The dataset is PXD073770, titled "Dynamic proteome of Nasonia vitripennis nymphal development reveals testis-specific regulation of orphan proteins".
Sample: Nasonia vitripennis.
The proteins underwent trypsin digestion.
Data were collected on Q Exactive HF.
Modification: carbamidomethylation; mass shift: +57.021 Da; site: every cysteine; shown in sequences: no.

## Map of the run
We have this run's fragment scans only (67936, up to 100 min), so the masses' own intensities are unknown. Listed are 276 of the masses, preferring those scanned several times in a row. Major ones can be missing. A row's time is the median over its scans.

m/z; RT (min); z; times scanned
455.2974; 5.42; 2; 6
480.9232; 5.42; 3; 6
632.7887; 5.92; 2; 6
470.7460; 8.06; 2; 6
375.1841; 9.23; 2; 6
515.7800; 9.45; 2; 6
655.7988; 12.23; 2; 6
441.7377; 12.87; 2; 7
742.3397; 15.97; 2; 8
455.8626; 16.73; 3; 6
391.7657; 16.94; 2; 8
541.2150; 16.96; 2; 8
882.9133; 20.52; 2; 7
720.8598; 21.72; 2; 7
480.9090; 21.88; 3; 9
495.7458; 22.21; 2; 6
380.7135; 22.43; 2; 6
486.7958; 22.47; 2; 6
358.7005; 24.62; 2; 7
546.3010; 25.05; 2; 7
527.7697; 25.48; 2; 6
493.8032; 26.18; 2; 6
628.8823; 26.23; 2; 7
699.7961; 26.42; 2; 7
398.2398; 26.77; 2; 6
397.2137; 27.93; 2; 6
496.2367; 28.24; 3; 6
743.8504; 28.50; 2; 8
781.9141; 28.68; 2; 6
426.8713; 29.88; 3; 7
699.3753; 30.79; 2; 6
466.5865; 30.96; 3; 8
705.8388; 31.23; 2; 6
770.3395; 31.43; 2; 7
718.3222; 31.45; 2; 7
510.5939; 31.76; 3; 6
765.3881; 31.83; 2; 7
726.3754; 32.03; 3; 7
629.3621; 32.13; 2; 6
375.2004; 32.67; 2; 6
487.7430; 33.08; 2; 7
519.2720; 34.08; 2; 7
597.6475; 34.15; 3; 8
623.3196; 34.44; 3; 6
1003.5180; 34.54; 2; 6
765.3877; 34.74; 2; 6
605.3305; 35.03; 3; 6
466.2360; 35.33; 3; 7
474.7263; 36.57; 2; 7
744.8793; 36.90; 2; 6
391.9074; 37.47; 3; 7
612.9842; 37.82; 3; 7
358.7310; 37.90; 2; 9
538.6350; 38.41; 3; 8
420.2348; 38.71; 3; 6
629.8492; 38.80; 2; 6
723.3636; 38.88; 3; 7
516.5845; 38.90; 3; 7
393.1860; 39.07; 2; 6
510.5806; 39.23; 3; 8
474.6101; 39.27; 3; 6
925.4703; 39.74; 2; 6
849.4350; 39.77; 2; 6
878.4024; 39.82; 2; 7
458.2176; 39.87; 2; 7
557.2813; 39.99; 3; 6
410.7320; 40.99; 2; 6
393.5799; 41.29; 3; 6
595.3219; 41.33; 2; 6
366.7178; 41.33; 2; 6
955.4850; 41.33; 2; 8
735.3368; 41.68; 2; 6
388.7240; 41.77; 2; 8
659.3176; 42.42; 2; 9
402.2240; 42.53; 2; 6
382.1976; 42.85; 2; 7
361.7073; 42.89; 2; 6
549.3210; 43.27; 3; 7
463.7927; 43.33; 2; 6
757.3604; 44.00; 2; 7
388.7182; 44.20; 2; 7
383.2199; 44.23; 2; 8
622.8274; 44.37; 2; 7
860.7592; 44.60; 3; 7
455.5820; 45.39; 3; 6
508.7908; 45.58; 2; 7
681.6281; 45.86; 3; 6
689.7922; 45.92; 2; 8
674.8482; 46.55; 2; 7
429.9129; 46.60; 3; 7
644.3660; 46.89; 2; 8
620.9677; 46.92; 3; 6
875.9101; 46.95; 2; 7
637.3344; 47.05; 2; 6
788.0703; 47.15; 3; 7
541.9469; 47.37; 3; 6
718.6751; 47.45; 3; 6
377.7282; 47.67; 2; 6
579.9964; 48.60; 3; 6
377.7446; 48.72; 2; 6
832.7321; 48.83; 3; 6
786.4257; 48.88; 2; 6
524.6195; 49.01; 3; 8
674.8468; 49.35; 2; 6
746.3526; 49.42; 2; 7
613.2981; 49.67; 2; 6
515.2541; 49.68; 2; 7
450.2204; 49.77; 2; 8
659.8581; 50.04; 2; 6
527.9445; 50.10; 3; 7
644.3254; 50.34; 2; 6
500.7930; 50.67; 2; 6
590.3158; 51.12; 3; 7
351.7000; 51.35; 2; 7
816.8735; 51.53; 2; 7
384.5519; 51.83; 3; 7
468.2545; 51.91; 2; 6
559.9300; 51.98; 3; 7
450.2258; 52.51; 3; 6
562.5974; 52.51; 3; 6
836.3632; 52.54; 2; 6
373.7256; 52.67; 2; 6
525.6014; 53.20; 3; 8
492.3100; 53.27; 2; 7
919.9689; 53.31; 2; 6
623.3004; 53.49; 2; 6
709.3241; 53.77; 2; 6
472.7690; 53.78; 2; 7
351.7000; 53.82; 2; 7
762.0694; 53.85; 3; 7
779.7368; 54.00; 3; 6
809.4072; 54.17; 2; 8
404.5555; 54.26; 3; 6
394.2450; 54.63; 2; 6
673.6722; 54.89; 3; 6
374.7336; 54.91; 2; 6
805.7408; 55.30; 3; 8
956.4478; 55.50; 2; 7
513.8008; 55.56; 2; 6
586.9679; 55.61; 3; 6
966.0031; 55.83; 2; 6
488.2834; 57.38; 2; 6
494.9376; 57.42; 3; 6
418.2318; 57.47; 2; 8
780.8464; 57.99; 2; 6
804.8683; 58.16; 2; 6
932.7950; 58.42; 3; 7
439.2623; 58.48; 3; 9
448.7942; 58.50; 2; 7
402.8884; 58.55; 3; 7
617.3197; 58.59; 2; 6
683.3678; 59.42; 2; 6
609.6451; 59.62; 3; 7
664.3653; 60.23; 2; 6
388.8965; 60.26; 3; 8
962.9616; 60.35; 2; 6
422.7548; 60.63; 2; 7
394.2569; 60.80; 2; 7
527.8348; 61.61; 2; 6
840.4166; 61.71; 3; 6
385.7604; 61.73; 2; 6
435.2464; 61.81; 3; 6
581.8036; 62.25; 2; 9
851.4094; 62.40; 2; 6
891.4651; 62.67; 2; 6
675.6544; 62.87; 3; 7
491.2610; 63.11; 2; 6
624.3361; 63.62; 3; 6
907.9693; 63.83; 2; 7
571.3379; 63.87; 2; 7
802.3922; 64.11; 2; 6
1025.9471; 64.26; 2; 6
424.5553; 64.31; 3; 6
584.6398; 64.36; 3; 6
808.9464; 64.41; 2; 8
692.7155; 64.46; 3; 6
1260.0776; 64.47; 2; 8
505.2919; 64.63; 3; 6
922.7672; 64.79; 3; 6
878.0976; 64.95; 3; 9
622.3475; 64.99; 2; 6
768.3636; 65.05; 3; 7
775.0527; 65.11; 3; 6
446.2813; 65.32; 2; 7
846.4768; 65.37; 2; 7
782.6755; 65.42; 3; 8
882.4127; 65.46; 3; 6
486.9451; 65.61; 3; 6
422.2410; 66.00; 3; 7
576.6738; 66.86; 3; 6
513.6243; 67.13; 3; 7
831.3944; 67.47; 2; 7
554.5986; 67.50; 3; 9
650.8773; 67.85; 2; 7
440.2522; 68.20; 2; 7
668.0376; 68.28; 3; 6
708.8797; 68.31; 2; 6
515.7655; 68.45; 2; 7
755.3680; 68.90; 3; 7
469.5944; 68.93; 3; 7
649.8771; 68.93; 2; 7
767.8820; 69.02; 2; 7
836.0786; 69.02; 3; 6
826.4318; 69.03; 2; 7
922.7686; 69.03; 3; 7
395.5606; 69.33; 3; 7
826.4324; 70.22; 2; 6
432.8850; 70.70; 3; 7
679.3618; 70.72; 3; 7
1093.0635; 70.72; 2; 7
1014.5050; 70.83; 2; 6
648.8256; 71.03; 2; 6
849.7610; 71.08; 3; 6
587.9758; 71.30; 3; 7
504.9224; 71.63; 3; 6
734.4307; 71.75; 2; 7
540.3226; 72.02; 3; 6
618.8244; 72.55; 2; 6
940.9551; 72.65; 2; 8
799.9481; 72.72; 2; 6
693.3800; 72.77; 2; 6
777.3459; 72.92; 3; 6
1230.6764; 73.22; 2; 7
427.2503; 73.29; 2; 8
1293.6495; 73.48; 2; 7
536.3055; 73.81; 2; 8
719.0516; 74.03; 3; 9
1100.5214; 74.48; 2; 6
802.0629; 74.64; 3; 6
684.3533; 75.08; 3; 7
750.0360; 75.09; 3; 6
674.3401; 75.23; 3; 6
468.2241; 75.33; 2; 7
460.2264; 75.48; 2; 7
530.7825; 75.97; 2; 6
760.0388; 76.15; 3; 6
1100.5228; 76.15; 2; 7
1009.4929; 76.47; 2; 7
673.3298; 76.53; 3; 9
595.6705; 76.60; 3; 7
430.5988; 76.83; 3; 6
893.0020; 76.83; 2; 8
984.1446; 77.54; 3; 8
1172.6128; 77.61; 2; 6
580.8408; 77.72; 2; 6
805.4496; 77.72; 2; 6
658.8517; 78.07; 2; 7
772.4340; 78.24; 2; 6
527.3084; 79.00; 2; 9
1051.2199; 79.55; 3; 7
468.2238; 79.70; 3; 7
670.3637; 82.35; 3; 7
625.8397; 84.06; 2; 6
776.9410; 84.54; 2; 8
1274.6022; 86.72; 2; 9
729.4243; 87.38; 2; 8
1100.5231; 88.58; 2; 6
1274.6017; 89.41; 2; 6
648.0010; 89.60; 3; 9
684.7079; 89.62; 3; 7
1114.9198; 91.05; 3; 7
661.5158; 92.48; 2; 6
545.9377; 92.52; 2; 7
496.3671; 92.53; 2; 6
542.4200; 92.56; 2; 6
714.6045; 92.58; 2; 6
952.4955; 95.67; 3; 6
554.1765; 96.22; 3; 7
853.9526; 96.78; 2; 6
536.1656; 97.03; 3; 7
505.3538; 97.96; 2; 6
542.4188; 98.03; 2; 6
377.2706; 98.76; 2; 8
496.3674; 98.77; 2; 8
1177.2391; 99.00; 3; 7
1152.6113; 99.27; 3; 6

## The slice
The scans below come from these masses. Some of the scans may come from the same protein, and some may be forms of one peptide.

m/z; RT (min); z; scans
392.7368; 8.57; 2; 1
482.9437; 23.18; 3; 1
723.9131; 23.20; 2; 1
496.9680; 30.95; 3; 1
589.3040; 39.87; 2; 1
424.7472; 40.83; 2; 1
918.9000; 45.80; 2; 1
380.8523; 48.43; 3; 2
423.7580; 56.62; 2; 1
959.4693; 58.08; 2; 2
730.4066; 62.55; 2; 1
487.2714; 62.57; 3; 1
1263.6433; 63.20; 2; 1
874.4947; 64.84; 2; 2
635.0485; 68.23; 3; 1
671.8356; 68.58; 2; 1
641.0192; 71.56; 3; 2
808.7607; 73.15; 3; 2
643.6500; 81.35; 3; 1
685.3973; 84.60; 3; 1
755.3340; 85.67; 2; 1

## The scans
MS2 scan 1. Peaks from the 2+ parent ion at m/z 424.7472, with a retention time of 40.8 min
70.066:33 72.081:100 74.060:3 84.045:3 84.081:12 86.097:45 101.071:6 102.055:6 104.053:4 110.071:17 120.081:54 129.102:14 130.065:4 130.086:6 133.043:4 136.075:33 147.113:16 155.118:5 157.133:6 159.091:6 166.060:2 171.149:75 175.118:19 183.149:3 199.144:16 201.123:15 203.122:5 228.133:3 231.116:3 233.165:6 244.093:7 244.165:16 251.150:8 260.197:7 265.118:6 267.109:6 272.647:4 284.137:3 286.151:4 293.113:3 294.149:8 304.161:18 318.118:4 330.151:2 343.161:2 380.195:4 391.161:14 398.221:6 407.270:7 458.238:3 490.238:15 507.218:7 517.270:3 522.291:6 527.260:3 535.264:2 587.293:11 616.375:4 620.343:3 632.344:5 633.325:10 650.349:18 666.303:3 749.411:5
Potential peptides:
1. VVQDFIK, probability 0.99
Assignments: y1 = 147.11, y2 = 260.20, y4 = 522.29, y5 = 650.35, y6 = 749.41, b2 = 199.14, y1-H2O = 129.10, y1-NH3 = 130.09, y5-H2O = 632.34, y5-NH3 = 633.33, a2 = 171.15, int. VQ = 228.13, int. QD = 244.09, int. VQD = 343.16, int. QDF = 391.16, immonium V = 72.08, immonium Q-NH3 = 84.05, immonium K-NH3 = 84.08, immonium L/I = 86.10, immonium Q = 101.07, immonium F = 120.08

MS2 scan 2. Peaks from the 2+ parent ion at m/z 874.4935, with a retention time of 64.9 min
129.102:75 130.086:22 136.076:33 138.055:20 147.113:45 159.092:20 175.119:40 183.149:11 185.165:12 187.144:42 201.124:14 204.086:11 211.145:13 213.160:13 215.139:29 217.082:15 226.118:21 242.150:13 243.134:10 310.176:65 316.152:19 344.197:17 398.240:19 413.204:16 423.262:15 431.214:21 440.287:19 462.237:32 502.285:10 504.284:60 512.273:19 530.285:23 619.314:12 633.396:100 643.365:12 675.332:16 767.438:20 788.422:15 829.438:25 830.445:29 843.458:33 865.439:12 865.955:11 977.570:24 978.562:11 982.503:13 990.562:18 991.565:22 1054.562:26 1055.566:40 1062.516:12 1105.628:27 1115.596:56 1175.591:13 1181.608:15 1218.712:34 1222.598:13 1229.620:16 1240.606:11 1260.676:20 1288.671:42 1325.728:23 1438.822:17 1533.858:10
Potential peptides:
1. TLSEVLQTKDPLIYK, probability 0.99
Assignments: y1 = 147.11, y2 = 310.18, y3 = 423.26, y5 = 633.40, y8 = 977.57, y9 = 1105.63, y10 = 1218.71, y13 = 1533.86, y13++ = 767.44, b2 = 215.14, b4 = 431.21, b5 = 530.29, b6 = 643.37, b10 = 1115.60, b12 = 1325.73, b13 = 1438.82, y1-H2O = 129.10, y1-NH3 = 130.09, b4-H2O = 413.20, b5-H2O = 512.27, a2 = 187.14, a5 = 502.29, int. PL-CO = 183.15, int. VL-CO = 185.17, int. LS = 201.12, int. PL = 211.15, int. VL = 213.16, int. SE = 217.08, int. LQ = 242.15, int. SEV = 316.15, immonium Y = 136.08

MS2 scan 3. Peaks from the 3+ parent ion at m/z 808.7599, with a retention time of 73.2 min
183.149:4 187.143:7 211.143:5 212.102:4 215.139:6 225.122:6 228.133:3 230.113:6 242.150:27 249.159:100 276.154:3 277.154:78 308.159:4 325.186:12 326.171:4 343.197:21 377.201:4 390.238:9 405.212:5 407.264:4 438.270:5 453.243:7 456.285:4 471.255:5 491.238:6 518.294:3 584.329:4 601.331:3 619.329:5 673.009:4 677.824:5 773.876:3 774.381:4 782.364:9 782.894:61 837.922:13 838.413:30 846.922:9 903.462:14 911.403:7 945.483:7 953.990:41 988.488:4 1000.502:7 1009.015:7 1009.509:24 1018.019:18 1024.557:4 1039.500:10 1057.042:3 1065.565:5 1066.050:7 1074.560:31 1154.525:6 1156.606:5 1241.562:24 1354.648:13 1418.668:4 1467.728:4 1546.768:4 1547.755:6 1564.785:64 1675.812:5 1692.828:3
Potential peptides:
1. LYLQTLQPLLSDKEYQNTEK, probability 0.99
Assignments: y2 = 276.15, y3 = 377.20, y4 = 491.24, y6 = 782.36, y7 = 911.40, y8 = 1039.50, y9 = 1154.53, y10 = 1241.56, y11 = 1354.65, y11++ = 677.82, y12 = 1467.73, y13 = 1564.79, y13++ = 782.89, y14 = 1692.83, y14++ = 846.92, y15++ = 903.46, y16++ = 953.99, y17++ = 1018.02, y18++ = 1074.56, b2 = 277.15, b3 = 390.24, b4 = 518.29, y13-H2O = 1546.77, y13-NH3 = 1547.76, y13-NH3++ = 774.38, y14-NH3 = 1675.81, y14-H2O++ = 837.92, y14-NH3++ = 838.41, y16-NH3++ = 945.48, y17-H2O++ = 1009.02, y17-NH3++ = 1009.51, y18-H2O++ = 1065.57, b5-H2O = 601.33, b18-H2O++ = 1066.05, a2 = 249.16, int. PL-CO = 183.15, int. TL-CO = 187.14, int. PL = 211.14, int. QT-H2O = 212.10, int. TL = 215.14, int. QT = 230.11, int. LQ = 242.15, int. LQT-H2O = 325.19, int. LQT = 343.20, int. YLQ = 405.21, int. QTLQ = 471.26

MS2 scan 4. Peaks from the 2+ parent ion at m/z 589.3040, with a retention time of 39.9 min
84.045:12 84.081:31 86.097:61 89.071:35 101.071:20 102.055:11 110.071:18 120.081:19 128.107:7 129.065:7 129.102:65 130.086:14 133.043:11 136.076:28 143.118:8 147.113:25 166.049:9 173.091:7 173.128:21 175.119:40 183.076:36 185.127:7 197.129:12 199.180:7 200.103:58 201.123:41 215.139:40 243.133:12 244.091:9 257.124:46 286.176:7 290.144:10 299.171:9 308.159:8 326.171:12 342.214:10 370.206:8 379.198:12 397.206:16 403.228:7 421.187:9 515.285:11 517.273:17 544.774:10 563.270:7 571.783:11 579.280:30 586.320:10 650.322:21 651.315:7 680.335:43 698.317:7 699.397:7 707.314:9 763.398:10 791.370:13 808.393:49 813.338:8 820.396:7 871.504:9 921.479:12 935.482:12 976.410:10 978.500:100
Potential peptides:
1. AQGLQYNLDR, probability 0.99
Assignments: y1 = 175.12, y2 = 290.14, y3 = 403.23, y4 = 517.27, y5 = 680.34, y6 = 808.39, y7 = 921.48, y8 = 978.50, b2 = 200.10, b3 = 257.12, b4 = 370.21, y6-NH3 = 791.37, y9-H2O++ = 544.77, b2-NH3 = 183.08, a4 = 342.21, int. QGL = 299.17, immonium Q-NH3 = 84.05, immonium L/I = 86.10, immonium Q = 101.07, immonium Y = 136.08

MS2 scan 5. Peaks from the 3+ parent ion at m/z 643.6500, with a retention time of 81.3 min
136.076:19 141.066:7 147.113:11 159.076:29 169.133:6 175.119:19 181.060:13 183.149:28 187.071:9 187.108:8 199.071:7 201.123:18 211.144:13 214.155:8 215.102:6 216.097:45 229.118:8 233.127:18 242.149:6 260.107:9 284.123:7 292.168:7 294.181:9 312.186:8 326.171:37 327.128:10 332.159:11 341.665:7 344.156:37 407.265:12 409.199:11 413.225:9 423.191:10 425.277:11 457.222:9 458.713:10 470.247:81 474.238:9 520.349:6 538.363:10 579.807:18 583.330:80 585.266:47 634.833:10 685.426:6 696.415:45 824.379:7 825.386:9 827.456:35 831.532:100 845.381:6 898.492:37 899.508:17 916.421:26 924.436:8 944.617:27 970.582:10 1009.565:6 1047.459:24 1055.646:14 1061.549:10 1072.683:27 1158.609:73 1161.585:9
Potential peptides:
1. DAPLDMQPYAMILGTHR, probability 0.99
Assignments: y1 = 175.12, y3 = 413.23, y4 = 470.25, y5 = 583.33, y5++ = 292.17, y6 = 696.42, y7 = 827.46, y8 = 898.49, y9 = 1061.55, y10 = 1158.61, y10++ = 579.81, b2 = 187.07, b3 = 284.12, y11-H2O++ = 634.83, a2 = 159.08, int. PLD = 326.17, int. PYA = 332.16, int. PLDMQ = 585.27, immonium Y = 136.08

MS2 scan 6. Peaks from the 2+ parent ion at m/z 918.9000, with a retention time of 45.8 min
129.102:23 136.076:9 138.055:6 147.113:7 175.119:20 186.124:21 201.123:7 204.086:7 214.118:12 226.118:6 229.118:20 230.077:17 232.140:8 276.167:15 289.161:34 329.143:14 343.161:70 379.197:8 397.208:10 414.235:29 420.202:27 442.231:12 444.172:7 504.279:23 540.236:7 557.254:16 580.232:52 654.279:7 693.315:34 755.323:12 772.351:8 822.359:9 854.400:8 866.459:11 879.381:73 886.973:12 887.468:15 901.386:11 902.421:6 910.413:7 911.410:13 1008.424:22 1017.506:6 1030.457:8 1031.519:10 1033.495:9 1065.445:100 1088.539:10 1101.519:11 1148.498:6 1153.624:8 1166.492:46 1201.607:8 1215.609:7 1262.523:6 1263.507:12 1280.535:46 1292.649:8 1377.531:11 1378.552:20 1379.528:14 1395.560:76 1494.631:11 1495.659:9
Potential peptides:
1. LDNVDNTGEGEICMGGR, probability 0.99
Assignments: y1 = 175.12, y2 = 232.14, y3 = 289.16, y4 = 420.20, y5 = 580.23, y6 = 693.32, y7 = 822.36, y8 = 879.38, y9 = 1008.42, y10 = 1065.45, y11 = 1166.49, y12 = 1280.54, y13 = 1395.56, y14 = 1494.63, b2 = 229.12, b3 = 343.16, b4 = 442.23, b5 = 557.25, b7 = 772.35, y12-H2O = 1262.52, y12-NH3 = 1263.51, b6-NH3 = 654.28, b7-NH3 = 755.32, a2 = 201.12, a4 = 414.24, int. NV-CO = 186.12, int. NV = 214.12, int. DN = 230.08, int. DNV = 329.14, int. DNVD = 444.17

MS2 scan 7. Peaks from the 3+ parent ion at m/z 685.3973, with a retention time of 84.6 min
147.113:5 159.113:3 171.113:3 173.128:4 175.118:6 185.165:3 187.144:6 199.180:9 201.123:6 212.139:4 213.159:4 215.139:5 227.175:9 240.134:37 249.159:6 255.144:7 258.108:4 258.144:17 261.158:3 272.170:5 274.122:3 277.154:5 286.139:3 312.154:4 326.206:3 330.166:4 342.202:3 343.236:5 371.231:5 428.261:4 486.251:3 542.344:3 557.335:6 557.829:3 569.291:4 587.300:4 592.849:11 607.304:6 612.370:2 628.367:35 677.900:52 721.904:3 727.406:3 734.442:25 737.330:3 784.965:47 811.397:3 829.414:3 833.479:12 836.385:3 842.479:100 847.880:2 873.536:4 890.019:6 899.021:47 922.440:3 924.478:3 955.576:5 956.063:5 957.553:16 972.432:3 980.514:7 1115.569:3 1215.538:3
Potential peptides:
1. GSLLDTLVAARPTAFLGVPR, probability 0.98
Assignments: y1 = 175.12, y2 = 272.17, y4 = 428.26, y9 = 957.55, y10++ = 557.34, y11++ = 592.85, y12++ = 628.37, y13++ = 677.90, y14++ = 734.44, y15++ = 784.97, y17++ = 899.02, y18++ = 955.58, b3 = 258.14, b4 = 371.23, b5 = 486.25, b6 = 587.30, b17++ = 842.48, y2-NH3 = 255.14, y17-H2O++ = 890.02, b3-H2O = 240.13, b6-H2O = 569.29, b17-H2O++ = 833.48, a4 = 343.24, int. VA = 171.11, int. SL-CO = 173.13, int. LV-CO = 185.17, int. TL-CO = 187.14, int. LL-CO = 199.18, int. SL = 201.12, int. LV = 213.16, int. TL = 215.14, int. LL = 227.18, int. FL = 261.16, int. LDT-H2O = 312.15, int. LDT = 330.17, int. LLD = 342.20

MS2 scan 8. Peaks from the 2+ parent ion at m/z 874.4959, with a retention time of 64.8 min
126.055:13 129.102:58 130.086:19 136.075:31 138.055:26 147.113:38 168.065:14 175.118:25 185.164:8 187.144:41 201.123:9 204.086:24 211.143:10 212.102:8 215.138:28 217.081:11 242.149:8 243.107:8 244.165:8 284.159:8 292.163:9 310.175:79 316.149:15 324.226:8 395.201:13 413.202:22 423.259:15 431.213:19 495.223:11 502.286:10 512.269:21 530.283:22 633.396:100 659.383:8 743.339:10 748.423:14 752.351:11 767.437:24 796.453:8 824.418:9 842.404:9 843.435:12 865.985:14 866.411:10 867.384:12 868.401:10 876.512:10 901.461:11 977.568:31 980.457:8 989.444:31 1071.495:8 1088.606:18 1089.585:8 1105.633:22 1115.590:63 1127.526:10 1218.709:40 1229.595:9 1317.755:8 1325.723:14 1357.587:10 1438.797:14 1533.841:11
Same precursor as scan 2 and at about the same time. The peaks in common include that scan's y2, y3, y5, y8, y9, y10, y13 and y13++.
Potential peptides:
1. TLSEVLQTKDPLIYK, probability 0.99
Assignments: y1 = 147.11, y2 = 310.18, y3 = 423.26, y5 = 633.40, y6 = 748.42, y7 = 876.51, y8 = 977.57, y9 = 1105.63, y10 = 1218.71, y11 = 1317.76, y11++ = 659.38, y13 = 1533.84, y13++ = 767.44, b2 = 215.14, b4 = 431.21, b5 = 530.28, b10 = 1115.59, b12 = 1325.72, b13 = 1438.80, y1-H2O = 129.10, y1-NH3 = 130.09, y2-H2O = 292.16, y9-NH3 = 1088.61, b3-H2O = 284.16, b4-H2O = 413.20, b5-H2O = 512.27, a2 = 187.14, a5 = 502.29, precursor-NH3++ = 865.99, int. LS = 201.12, int. PL = 211.14, int. SE = 217.08, int. LQ = 242.15, int. SEV = 316.15, int. PLI = 324.23, immonium Y = 136.08

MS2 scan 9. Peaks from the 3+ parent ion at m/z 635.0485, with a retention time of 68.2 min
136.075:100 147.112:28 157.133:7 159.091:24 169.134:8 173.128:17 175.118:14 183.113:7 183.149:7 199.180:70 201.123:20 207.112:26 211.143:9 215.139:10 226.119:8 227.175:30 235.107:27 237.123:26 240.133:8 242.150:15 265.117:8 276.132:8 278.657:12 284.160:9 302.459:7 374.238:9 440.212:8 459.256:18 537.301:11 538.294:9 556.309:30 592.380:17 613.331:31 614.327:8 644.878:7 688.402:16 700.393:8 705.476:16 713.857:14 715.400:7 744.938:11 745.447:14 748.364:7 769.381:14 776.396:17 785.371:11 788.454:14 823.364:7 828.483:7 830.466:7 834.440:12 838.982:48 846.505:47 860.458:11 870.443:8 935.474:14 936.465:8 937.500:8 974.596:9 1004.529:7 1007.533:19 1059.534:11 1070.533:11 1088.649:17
Potential peptides:
1. LLTSLSSINKPLVYGGIK, probability 0.99
Assignments: y1 = 147.11, y4 = 374.24, y5 = 537.30, y8 = 846.51, y9 = 974.60, y10 = 1088.65, y12++ = 644.88, y13++ = 688.40, y14++ = 744.94, y15++ = 788.45, y16++ = 838.98, b2 = 227.18, y16-NH3++ = 830.47, a2 = 199.18, int. SL-CO = 173.13, int. SL-H2O = 183.11, int. PL-CO = 183.15, int. SL = 201.12, int. PL = 211.14, int. LT = 215.14, immonium Y = 136.08, y14++ M+1 = 745.45

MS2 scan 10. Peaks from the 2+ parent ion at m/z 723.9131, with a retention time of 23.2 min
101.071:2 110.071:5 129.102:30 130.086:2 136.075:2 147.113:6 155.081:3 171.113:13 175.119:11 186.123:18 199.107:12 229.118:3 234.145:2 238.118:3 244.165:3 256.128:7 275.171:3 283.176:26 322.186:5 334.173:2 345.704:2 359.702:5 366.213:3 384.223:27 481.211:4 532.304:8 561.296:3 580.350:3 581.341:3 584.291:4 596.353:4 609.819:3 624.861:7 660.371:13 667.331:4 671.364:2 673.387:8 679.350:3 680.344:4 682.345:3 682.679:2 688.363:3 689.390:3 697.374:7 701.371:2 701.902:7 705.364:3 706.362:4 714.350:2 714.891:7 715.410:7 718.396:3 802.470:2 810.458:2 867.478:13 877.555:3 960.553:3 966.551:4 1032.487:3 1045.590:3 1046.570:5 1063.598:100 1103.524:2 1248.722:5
Potential peptides:
1. TPGKPVGILTGNHR, probability 0.99
Assignments: y1 = 175.12, y5 = 584.29, y6 = 697.37, y7 = 810.46, y8 = 867.48, y9 = 966.55, y10 = 1063.60, y10++ = 532.30, y11++ = 596.35, y12 = 1248.72, y12++ = 624.86, y13++ = 673.39, b2 = 199.11, b3 = 256.13, b4 = 384.22, b6 = 580.35, y6-NH3 = 680.34, y10-H2O = 1045.59, y10-NH3 = 1046.57, b3-H2O = 238.12, b4-H2O = 366.21, a2 = 171.11, int. PG = 155.08, int. GK = 186.12, int. PGK = 283.18, immonium H = 110.07

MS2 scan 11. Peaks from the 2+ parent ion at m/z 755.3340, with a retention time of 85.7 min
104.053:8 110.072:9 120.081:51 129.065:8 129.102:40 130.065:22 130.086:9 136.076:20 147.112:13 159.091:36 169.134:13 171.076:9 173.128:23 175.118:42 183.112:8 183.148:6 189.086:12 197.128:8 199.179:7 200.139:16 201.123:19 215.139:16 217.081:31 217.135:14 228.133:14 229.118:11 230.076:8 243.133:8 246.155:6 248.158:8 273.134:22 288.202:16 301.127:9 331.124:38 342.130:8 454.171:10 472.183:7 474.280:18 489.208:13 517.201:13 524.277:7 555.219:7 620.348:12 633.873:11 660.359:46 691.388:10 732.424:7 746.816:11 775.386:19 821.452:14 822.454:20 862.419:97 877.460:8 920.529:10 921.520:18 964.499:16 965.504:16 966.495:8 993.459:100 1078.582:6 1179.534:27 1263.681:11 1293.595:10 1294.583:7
Potential peptides:
1. TDNWMSDWWLR, probability 0.99
Assignments: y1 = 175.12, y2 = 288.20, y3 = 474.28, y4 = 660.36, y5 = 775.39, y6 = 862.42, y7 = 993.46, y8 = 1179.53, b2 = 217.08, b3 = 331.12, b4 = 517.20, a2 = 189.09, a4 = 489.21, precursor-NH3++ = 746.82, int. DN = 230.08, int. NW-CO = 273.13, int. NW = 301.13, immonium M = 104.05, immonium W = 159.09

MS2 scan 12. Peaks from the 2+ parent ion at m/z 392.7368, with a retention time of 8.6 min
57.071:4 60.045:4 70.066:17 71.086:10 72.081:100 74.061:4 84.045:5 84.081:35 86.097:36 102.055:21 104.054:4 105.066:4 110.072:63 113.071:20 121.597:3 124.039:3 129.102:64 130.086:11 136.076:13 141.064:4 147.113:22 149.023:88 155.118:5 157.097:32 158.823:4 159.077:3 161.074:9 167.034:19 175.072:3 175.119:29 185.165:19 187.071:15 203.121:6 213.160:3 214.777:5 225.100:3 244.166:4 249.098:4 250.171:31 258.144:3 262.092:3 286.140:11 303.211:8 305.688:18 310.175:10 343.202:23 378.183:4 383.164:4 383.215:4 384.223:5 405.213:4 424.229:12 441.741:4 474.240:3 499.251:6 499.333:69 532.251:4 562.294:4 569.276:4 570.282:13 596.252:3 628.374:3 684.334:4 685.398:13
Potential peptides:
1. VGEPVKR, probability 0.98
Assignments: y1 = 175.12, y2 = 303.21, y4 = 499.33, y4++ = 250.17, y5 = 628.37, y6 = 685.40, y6++ = 343.20, b2 = 157.10, b3 = 286.14, a2 = 129.10, a3 = 258.14, precursor-NH3++ = 384.22, int. GE-CO = 159.08, int. GE = 187.07, immonium P = 70.07, immonium V = 72.08, immonium E-H2O = 84.05, immonium K-NH3 = 84.08, immonium E = 102.06

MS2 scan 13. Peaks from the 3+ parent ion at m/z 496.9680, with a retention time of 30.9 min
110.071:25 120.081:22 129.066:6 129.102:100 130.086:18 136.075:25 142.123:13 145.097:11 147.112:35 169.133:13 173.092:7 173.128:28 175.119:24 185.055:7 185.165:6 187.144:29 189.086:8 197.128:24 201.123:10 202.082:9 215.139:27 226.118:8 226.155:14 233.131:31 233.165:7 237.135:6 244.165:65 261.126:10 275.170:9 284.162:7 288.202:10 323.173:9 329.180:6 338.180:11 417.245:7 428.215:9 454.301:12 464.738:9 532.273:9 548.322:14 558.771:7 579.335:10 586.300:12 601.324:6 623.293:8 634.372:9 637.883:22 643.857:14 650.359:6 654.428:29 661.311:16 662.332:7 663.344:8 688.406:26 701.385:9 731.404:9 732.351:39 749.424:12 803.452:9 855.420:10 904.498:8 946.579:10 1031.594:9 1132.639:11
Potential peptides:
1. ITSLQLNKHPLPK, probability 0.99
Assignments: y1 = 147.11, y2 = 244.17, y4 = 454.30, y8 = 946.58, y11++ = 637.88, y12++ = 688.41, b2 = 215.14, b10 = 1132.64, y1-H2O = 129.10, y1-NH3 = 130.09, y2-H2O = 226.16, b2-H2O = 197.13, b3-H2O = 284.16, a2 = 187.14, int. SLQ = 329.18, immonium H = 110.07

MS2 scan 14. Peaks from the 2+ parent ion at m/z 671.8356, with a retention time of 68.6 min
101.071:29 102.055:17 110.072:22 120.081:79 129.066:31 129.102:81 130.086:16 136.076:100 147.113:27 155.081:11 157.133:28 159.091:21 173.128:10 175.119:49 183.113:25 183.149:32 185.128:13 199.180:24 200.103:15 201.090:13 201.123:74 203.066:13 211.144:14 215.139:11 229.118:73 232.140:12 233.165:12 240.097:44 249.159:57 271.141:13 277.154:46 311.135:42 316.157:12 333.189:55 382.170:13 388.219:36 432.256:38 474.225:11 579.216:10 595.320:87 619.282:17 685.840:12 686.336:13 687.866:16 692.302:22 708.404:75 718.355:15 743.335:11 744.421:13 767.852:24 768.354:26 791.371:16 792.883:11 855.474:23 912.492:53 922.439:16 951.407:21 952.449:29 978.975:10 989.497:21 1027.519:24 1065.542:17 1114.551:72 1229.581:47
Potential peptides:
1. IDSDGFLYVTGR, probability 0.99
Assignments: y1 = 175.12, y2 = 232.14, y3 = 333.19, y4 = 432.26, y5 = 595.32, y6 = 708.40, y7 = 855.47, y8 = 912.49, y9 = 1027.52, y10 = 1114.55, y11 = 1229.58, b2 = 229.12, y3-NH3 = 316.16, a2 = 201.12, int. DS = 203.07, int. LY-CO = 249.16, int. LY = 277.15, immonium F = 120.08, immonium Y = 136.08

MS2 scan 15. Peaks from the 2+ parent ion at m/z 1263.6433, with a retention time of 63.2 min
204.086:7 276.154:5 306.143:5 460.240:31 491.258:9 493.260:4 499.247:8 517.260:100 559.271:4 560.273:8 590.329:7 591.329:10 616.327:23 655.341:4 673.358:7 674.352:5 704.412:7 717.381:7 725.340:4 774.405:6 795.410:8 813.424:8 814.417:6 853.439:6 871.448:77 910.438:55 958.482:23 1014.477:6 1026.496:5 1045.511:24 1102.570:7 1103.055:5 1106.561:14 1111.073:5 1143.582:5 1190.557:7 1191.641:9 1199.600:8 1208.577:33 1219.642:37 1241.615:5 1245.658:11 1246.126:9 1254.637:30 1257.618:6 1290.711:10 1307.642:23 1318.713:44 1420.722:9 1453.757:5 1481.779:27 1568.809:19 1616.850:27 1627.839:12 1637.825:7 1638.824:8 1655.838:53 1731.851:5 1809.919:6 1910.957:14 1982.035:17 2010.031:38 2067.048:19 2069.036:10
Potential peptides:
1. AAYLGYRDPVIVYSSPGTVGPSEK, probability 0.99
Assignments: y2 = 276.15, y4 = 460.24, y5 = 517.26, y6 = 616.33, y7 = 717.38, y8 = 774.41, y9 = 871.45, y10 = 958.48, y11 = 1045.51, y12 = 1208.58, y13 = 1307.64, y14 = 1420.72, y16 = 1616.85, y21++ = 1111.07, b3 = 306.14, b7 = 795.41, b8 = 910.44, b10 = 1106.56, b11 = 1219.64, b12 = 1318.71, b13 = 1481.78, b14 = 1568.81, b15 = 1655.84, b17 = 1809.92, b18 = 1910.96, b19 = 2010.03, b20 = 2067.05, y5-H2O = 499.25, y9-H2O = 853.44, y12-H2O = 1190.56, y21-NH3++ = 1102.57, b15-H2O = 1637.83, b15-NH3 = 1638.82, a11 = 1191.64, a12 = 1290.71, a15 = 1627.84, a19 = 1982.04, precursor-H2O++ = 1254.64

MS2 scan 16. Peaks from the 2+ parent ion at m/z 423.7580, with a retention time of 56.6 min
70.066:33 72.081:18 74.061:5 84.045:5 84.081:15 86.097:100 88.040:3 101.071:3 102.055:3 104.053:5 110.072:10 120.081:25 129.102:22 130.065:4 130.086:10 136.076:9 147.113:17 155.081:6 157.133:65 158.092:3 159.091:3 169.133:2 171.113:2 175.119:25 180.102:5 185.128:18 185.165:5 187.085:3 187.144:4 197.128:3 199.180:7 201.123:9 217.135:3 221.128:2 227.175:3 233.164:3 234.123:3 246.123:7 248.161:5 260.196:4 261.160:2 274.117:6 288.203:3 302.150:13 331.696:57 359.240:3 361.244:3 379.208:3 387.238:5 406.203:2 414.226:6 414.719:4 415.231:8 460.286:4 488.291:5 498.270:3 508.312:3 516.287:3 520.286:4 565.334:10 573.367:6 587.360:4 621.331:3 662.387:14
Potential peptides:
1. ALPGFLTK, probability 0.99
Assignments: y1 = 147.11, y2 = 248.16, y3 = 361.24, y4 = 508.31, y5 = 565.33, y6 = 662.39, y6++ = 331.70, b2 = 185.13, y1-H2O = 129.10, y1-NH3 = 130.09, a2 = 157.13, int. PG = 155.08, int. FL-CO = 233.16, int. FL = 261.16, int. PGF = 302.15, int. LPGF = 415.23, immonium P = 70.07, immonium T = 74.06, immonium K-NH3 = 84.08, immonium L/I = 86.10, immonium F = 120.08

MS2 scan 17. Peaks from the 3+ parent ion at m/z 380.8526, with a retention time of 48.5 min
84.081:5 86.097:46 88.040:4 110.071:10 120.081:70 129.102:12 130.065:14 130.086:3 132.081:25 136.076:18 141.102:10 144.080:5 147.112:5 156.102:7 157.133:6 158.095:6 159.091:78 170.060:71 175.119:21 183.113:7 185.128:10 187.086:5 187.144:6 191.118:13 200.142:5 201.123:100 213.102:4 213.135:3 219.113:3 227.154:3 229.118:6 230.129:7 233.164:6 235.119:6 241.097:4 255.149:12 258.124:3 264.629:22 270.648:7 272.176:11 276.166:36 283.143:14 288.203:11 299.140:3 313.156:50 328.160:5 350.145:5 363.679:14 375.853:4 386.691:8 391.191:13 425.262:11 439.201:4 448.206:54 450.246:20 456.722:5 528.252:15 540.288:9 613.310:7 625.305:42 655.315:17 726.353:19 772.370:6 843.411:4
Potential peptides:
1. DIWADDHLR, probability 0.99
Assignments: y1 = 175.12, y2 = 288.20, y3 = 425.26, y3++ = 213.14, y4 = 540.29, y4++ = 270.65, y5 = 655.32, y5++ = 328.16, y6 = 726.35, y6++ = 363.68, y7++ = 456.72, b2 = 229.12, y1-NH3 = 158.10, y7-NH3++ = 448.21, a1 = 88.04, a2 = 201.12, int. WA-CO = 230.13, int. WA = 258.12, immonium L/I = 86.10, immonium H = 110.07, immonium W = 159.09

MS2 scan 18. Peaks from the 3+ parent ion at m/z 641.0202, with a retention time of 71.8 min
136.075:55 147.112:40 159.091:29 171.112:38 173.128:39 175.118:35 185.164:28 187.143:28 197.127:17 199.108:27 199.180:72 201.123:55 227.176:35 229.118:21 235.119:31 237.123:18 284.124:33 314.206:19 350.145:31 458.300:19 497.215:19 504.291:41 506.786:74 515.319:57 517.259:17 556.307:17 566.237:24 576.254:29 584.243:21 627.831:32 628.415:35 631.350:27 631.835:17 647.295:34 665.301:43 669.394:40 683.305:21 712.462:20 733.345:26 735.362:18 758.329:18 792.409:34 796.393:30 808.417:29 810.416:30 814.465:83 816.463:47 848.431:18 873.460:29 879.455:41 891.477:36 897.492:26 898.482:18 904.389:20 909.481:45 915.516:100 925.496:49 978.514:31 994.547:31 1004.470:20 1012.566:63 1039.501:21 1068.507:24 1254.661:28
Potential peptides:
1. ILPHDFSVPTGELGPTLK, probability 0.99
Assignments: y1 = 147.11, y4 = 458.30, y5 = 515.32, y8 = 814.47, y9 = 915.52, y10 = 1012.57, y10++ = 506.79, b2 = 227.18, b7 = 810.42, b8 = 909.48, y9-H2O = 897.49, y9-NH3 = 898.48, y10-H2O = 994.55, b7-H2O = 792.41, b8-H2O = 891.48, a2 = 199.18, int. PHD = 350.15, int. PHDF = 497.22, int. PHDFS = 584.24

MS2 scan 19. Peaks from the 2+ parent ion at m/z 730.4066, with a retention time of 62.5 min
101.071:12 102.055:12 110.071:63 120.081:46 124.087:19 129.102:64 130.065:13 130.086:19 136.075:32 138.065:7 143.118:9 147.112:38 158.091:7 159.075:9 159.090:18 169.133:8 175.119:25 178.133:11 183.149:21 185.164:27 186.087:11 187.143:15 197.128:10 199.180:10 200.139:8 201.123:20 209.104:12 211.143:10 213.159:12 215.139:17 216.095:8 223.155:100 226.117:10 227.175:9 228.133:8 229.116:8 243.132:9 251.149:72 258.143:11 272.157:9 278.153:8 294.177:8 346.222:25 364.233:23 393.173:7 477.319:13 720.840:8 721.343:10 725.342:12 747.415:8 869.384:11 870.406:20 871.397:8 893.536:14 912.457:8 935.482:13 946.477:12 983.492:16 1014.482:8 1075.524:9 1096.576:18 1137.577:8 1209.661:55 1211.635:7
Potential peptides:
1. HIIIISNNNFFK, probability 0.99
Assignments: y1 = 147.11, y2 = 294.18, y7 = 870.41, y8 = 983.49, y9 = 1096.58, y10 = 1209.66, b2 = 251.15, b3 = 364.23, b4 = 477.32, y1-H2O = 129.10, y1-NH3 = 130.09, b3-H2O = 346.22, a2 = 223.16, int. II-CO = 199.18, int. IS = 201.12, int. II = 227.18, immonium H = 110.07, immonium F = 120.08

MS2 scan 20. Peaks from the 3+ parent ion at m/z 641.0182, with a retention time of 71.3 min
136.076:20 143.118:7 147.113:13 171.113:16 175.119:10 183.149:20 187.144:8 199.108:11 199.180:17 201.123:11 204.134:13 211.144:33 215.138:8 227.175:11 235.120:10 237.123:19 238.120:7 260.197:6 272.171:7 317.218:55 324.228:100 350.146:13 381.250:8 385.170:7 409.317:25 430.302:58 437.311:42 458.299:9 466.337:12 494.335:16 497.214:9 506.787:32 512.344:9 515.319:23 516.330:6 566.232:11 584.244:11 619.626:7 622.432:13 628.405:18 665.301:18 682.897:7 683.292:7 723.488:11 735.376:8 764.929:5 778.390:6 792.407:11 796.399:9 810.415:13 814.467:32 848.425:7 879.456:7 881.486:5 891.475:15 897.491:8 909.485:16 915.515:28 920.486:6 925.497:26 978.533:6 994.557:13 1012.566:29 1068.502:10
Same precursor as scan 18 and at about the same time. Shared peaks include scan 18's b8, y1, y4, y5, y8, y9, y10 and y10++.
Potential peptides:
1. ILPHDFSVPTGELGPTLK, probability 0.99
Assignments: y1 = 147.11, y2 = 260.20, y4 = 458.30, y5 = 515.32, y6 = 628.41, y8 = 814.47, y9 = 915.52, y10 = 1012.57, y10++ = 506.79, b2 = 227.18, b3 = 324.23, b7 = 810.42, b8 = 909.49, y10-H2O = 994.56, b7-H2O = 792.41, b8-H2O = 891.48, a2 = 199.18, a8 = 881.49, int. PHD = 350.15, int. PTGE = 385.17, int. PHDF = 497.21, int. PHDFS = 584.24

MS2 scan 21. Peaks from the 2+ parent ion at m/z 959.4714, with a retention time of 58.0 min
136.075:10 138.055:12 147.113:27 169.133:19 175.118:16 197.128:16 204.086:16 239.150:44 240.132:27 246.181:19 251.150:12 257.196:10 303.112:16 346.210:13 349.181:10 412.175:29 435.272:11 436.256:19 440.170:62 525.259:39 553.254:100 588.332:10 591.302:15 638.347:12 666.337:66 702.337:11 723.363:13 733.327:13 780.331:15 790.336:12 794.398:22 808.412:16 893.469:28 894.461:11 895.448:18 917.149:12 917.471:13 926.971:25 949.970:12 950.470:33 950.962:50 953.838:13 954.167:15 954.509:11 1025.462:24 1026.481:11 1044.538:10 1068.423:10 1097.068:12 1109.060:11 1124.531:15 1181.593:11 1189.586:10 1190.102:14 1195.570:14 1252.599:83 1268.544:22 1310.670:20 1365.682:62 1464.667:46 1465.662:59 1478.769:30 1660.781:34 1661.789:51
Potential peptides:
1. CAAHLIGAVCNYNDLVK, probability 0.99
Assignments: y1 = 147.11, y2 = 246.18, y5 = 588.33, y8 = 1025.46, y9 = 1124.53, y10 = 1195.57, y11 = 1252.60, y12 = 1365.68, y13 = 1478.77, y14++ = 808.41, b3 = 303.11, b4 = 440.17, b5 = 553.25, b6 = 666.34, b7 = 723.36, b8 = 794.40, b9 = 893.47, b14++ = 780.33, a4 = 412.18, a5 = 525.26, a6 = 638.35, precursor-H2O++ = 950.47, precursor-NH3++ = 950.96, int. HL = 251.15, int. AHLI = 435.27, immonium Y = 136.08

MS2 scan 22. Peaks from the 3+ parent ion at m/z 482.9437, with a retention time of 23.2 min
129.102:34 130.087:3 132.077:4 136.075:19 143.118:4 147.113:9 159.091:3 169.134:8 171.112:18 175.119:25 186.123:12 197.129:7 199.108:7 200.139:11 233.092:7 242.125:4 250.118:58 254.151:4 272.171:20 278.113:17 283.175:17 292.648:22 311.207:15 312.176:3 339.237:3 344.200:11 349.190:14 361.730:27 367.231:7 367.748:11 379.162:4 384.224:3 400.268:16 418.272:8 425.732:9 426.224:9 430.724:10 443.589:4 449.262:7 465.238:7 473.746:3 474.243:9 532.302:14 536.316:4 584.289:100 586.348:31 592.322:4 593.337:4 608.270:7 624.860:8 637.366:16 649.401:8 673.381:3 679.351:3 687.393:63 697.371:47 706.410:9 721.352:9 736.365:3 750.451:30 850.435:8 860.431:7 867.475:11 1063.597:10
The same neutral mass as scan 10, at another charge and at about the same time. The peaks in common include scan 10's y1, y5, y6, y8, y10, y10++, y12++ and y13++.
Potential peptides:
1. TPGKPVGILTGNHR, probability 0.99
Assignments: y1 = 175.12, y2 = 312.18, y3 = 426.22, y4++ = 242.13, y5 = 584.29, y5++ = 292.65, y6 = 697.37, y6++ = 349.19, y8 = 867.48, y10 = 1063.60, y10++ = 532.30, y12++ = 624.86, y13++ = 673.38, y13+++ = 449.26, b2 = 199.11, b4 = 384.22, b7 = 637.37, b8 = 750.45, y8-NH3++ = 425.73, a2 = 171.11, int. PV-CO = 169.13, int. GK = 186.12, int. PV = 197.13, int. PVG = 254.15, int. PGK = 283.18, int. PVGI = 367.23, int. PGKPVG = 536.32

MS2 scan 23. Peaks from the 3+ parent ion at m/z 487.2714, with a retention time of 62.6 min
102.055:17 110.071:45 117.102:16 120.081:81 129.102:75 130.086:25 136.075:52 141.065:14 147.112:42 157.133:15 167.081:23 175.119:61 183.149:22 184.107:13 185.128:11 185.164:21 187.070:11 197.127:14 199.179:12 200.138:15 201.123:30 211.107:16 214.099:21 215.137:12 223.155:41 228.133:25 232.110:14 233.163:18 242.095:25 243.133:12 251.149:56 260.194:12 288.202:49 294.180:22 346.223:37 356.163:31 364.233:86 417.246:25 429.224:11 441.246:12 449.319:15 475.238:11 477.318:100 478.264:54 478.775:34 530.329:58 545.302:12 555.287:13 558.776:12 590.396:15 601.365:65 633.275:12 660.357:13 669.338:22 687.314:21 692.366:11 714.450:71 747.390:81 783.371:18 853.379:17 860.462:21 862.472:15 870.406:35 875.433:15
Same neutral mass as scan 19, at another charge and at about the same time. Shared peaks include scan 19's b2, b3, b4, y1, y2 and y7.
Potential peptides:
1. HIIIISNNNFFK, probability 0.99
Assignments: y1 = 147.11, y2 = 294.18, y3 = 441.25, y4 = 555.29, y5 = 669.34, y6 = 783.37, y7 = 870.41, b2 = 251.15, b3 = 364.23, b4 = 477.32, b5 = 590.40, y1-H2O = 129.10, y1-NH3 = 130.09, y7-NH3 = 853.38, b3-H2O = 346.22, a2 = 223.16, a4 = 449.32, immonium H = 110.07, immonium F = 120.08

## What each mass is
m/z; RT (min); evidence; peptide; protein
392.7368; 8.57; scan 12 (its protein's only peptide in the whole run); VGEPVKR; protein-glutamine gamma-glutamyltransferase (A0A7M7Q016) (rests on one peptide)
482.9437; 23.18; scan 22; TPGKPVGILTGNHR; Choline/carnitine acyltransferase domain-containing protein (A0A7M7H5K0)
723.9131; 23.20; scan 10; TPGKPVGILTGNHR; Choline/carnitine acyltransferase domain-containing protein (A0A7M7H5K0)
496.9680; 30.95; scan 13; ITSLQLNKHPLPK; Choline/carnitine acyltransferase domain-containing protein (A0A7M7H5K0)
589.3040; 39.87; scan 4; AQGLQYNLDR; long-chain-fatty-acid--CoA ligase (A0A7M7H974)
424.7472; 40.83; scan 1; VVQDFIK; Choline/carnitine acyltransferase domain-containing protein (A0A7M7H5K0)
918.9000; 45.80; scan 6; LDNVDNTGEGEICMGGR; long-chain-fatty-acid--CoA ligase (A0A7M7H974)
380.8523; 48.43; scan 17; DIWADDHLR; Choline/carnitine acyltransferase domain-containing protein (A0A7M7H5K0)
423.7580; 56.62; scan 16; ALPGFLTK; long-chain-fatty-acid--CoA ligase (A0A7M7H974)
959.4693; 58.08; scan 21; CAAHLIGAVCNYNDLVK; Choline/carnitine acyltransferase domain-containing protein (A0A7M7H5K0)
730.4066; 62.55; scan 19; HIIIISNNNFFK; Choline/carnitine acyltransferase domain-containing protein (A0A7M7H5K0)
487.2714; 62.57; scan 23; HIIIISNNNFFK; Choline/carnitine acyltransferase domain-containing protein (A0A7M7H5K0)
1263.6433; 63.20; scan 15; AAYLGYRDPVIVYSSPGTVGPSEK; Choline/carnitine acyltransferase domain-containing protein (A0A7M7H5K0)
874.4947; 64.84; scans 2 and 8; TLSEVLQTKDPLIYK; long-chain-fatty-acid--CoA ligase (A0A7M7H974)
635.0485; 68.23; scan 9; LLTSLSSINKPLVYGGIK; Choline/carnitine acyltransferase domain-containing protein (A0A7M7H5K0)
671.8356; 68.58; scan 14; IDSDGFLYVTGR; long-chain-fatty-acid--CoA ligase (A0A7M7H974)
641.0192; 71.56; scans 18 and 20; ILPHDFSVPTGELGPTLK; long-chain-fatty-acid--CoA ligase (A0A7M7H974)
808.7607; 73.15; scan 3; LYLQTLQPLLSDKEYQNTEK; Choline/carnitine acyltransferase domain-containing protein (A0A7M7H5K0)
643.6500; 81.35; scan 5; DAPLDMQPYAMILGTHR; Choline/carnitine acyltransferase domain-containing protein (A0A7M7H5K0)
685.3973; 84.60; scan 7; GSLLDTLVAARPTAFLGVPR; long-chain-fatty-acid--CoA ligase (A0A7M7H974)
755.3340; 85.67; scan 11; TDNWMSDWWLR; Choline/carnitine acyltransferase domain-containing protein (A0A7M7H5K0)

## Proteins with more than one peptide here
- Scans 1, 3, 5, 9, 10, 11, 13, 15, 17, 19, 21, 22 and 23: 11 peptides of Choline/carnitine acyltransferase domain-containing protein (A0A7M7H5K0). These scans cover residues 118-135, 145-157, 169-195, 214-248, 258-274, 285-301, 318-329 and 354-376 of its 734 residues.
- Scans 2, 4, 6, 7, 8, 14, 16, 18 and 20: 7 peptides of long-chain-fatty-acid--CoA ligase (100122465, A0A7M7H974). These scans cover residues 352-371, 400-409, 494-518, 549-560, 640-654 and 679-696 of its 716 residues.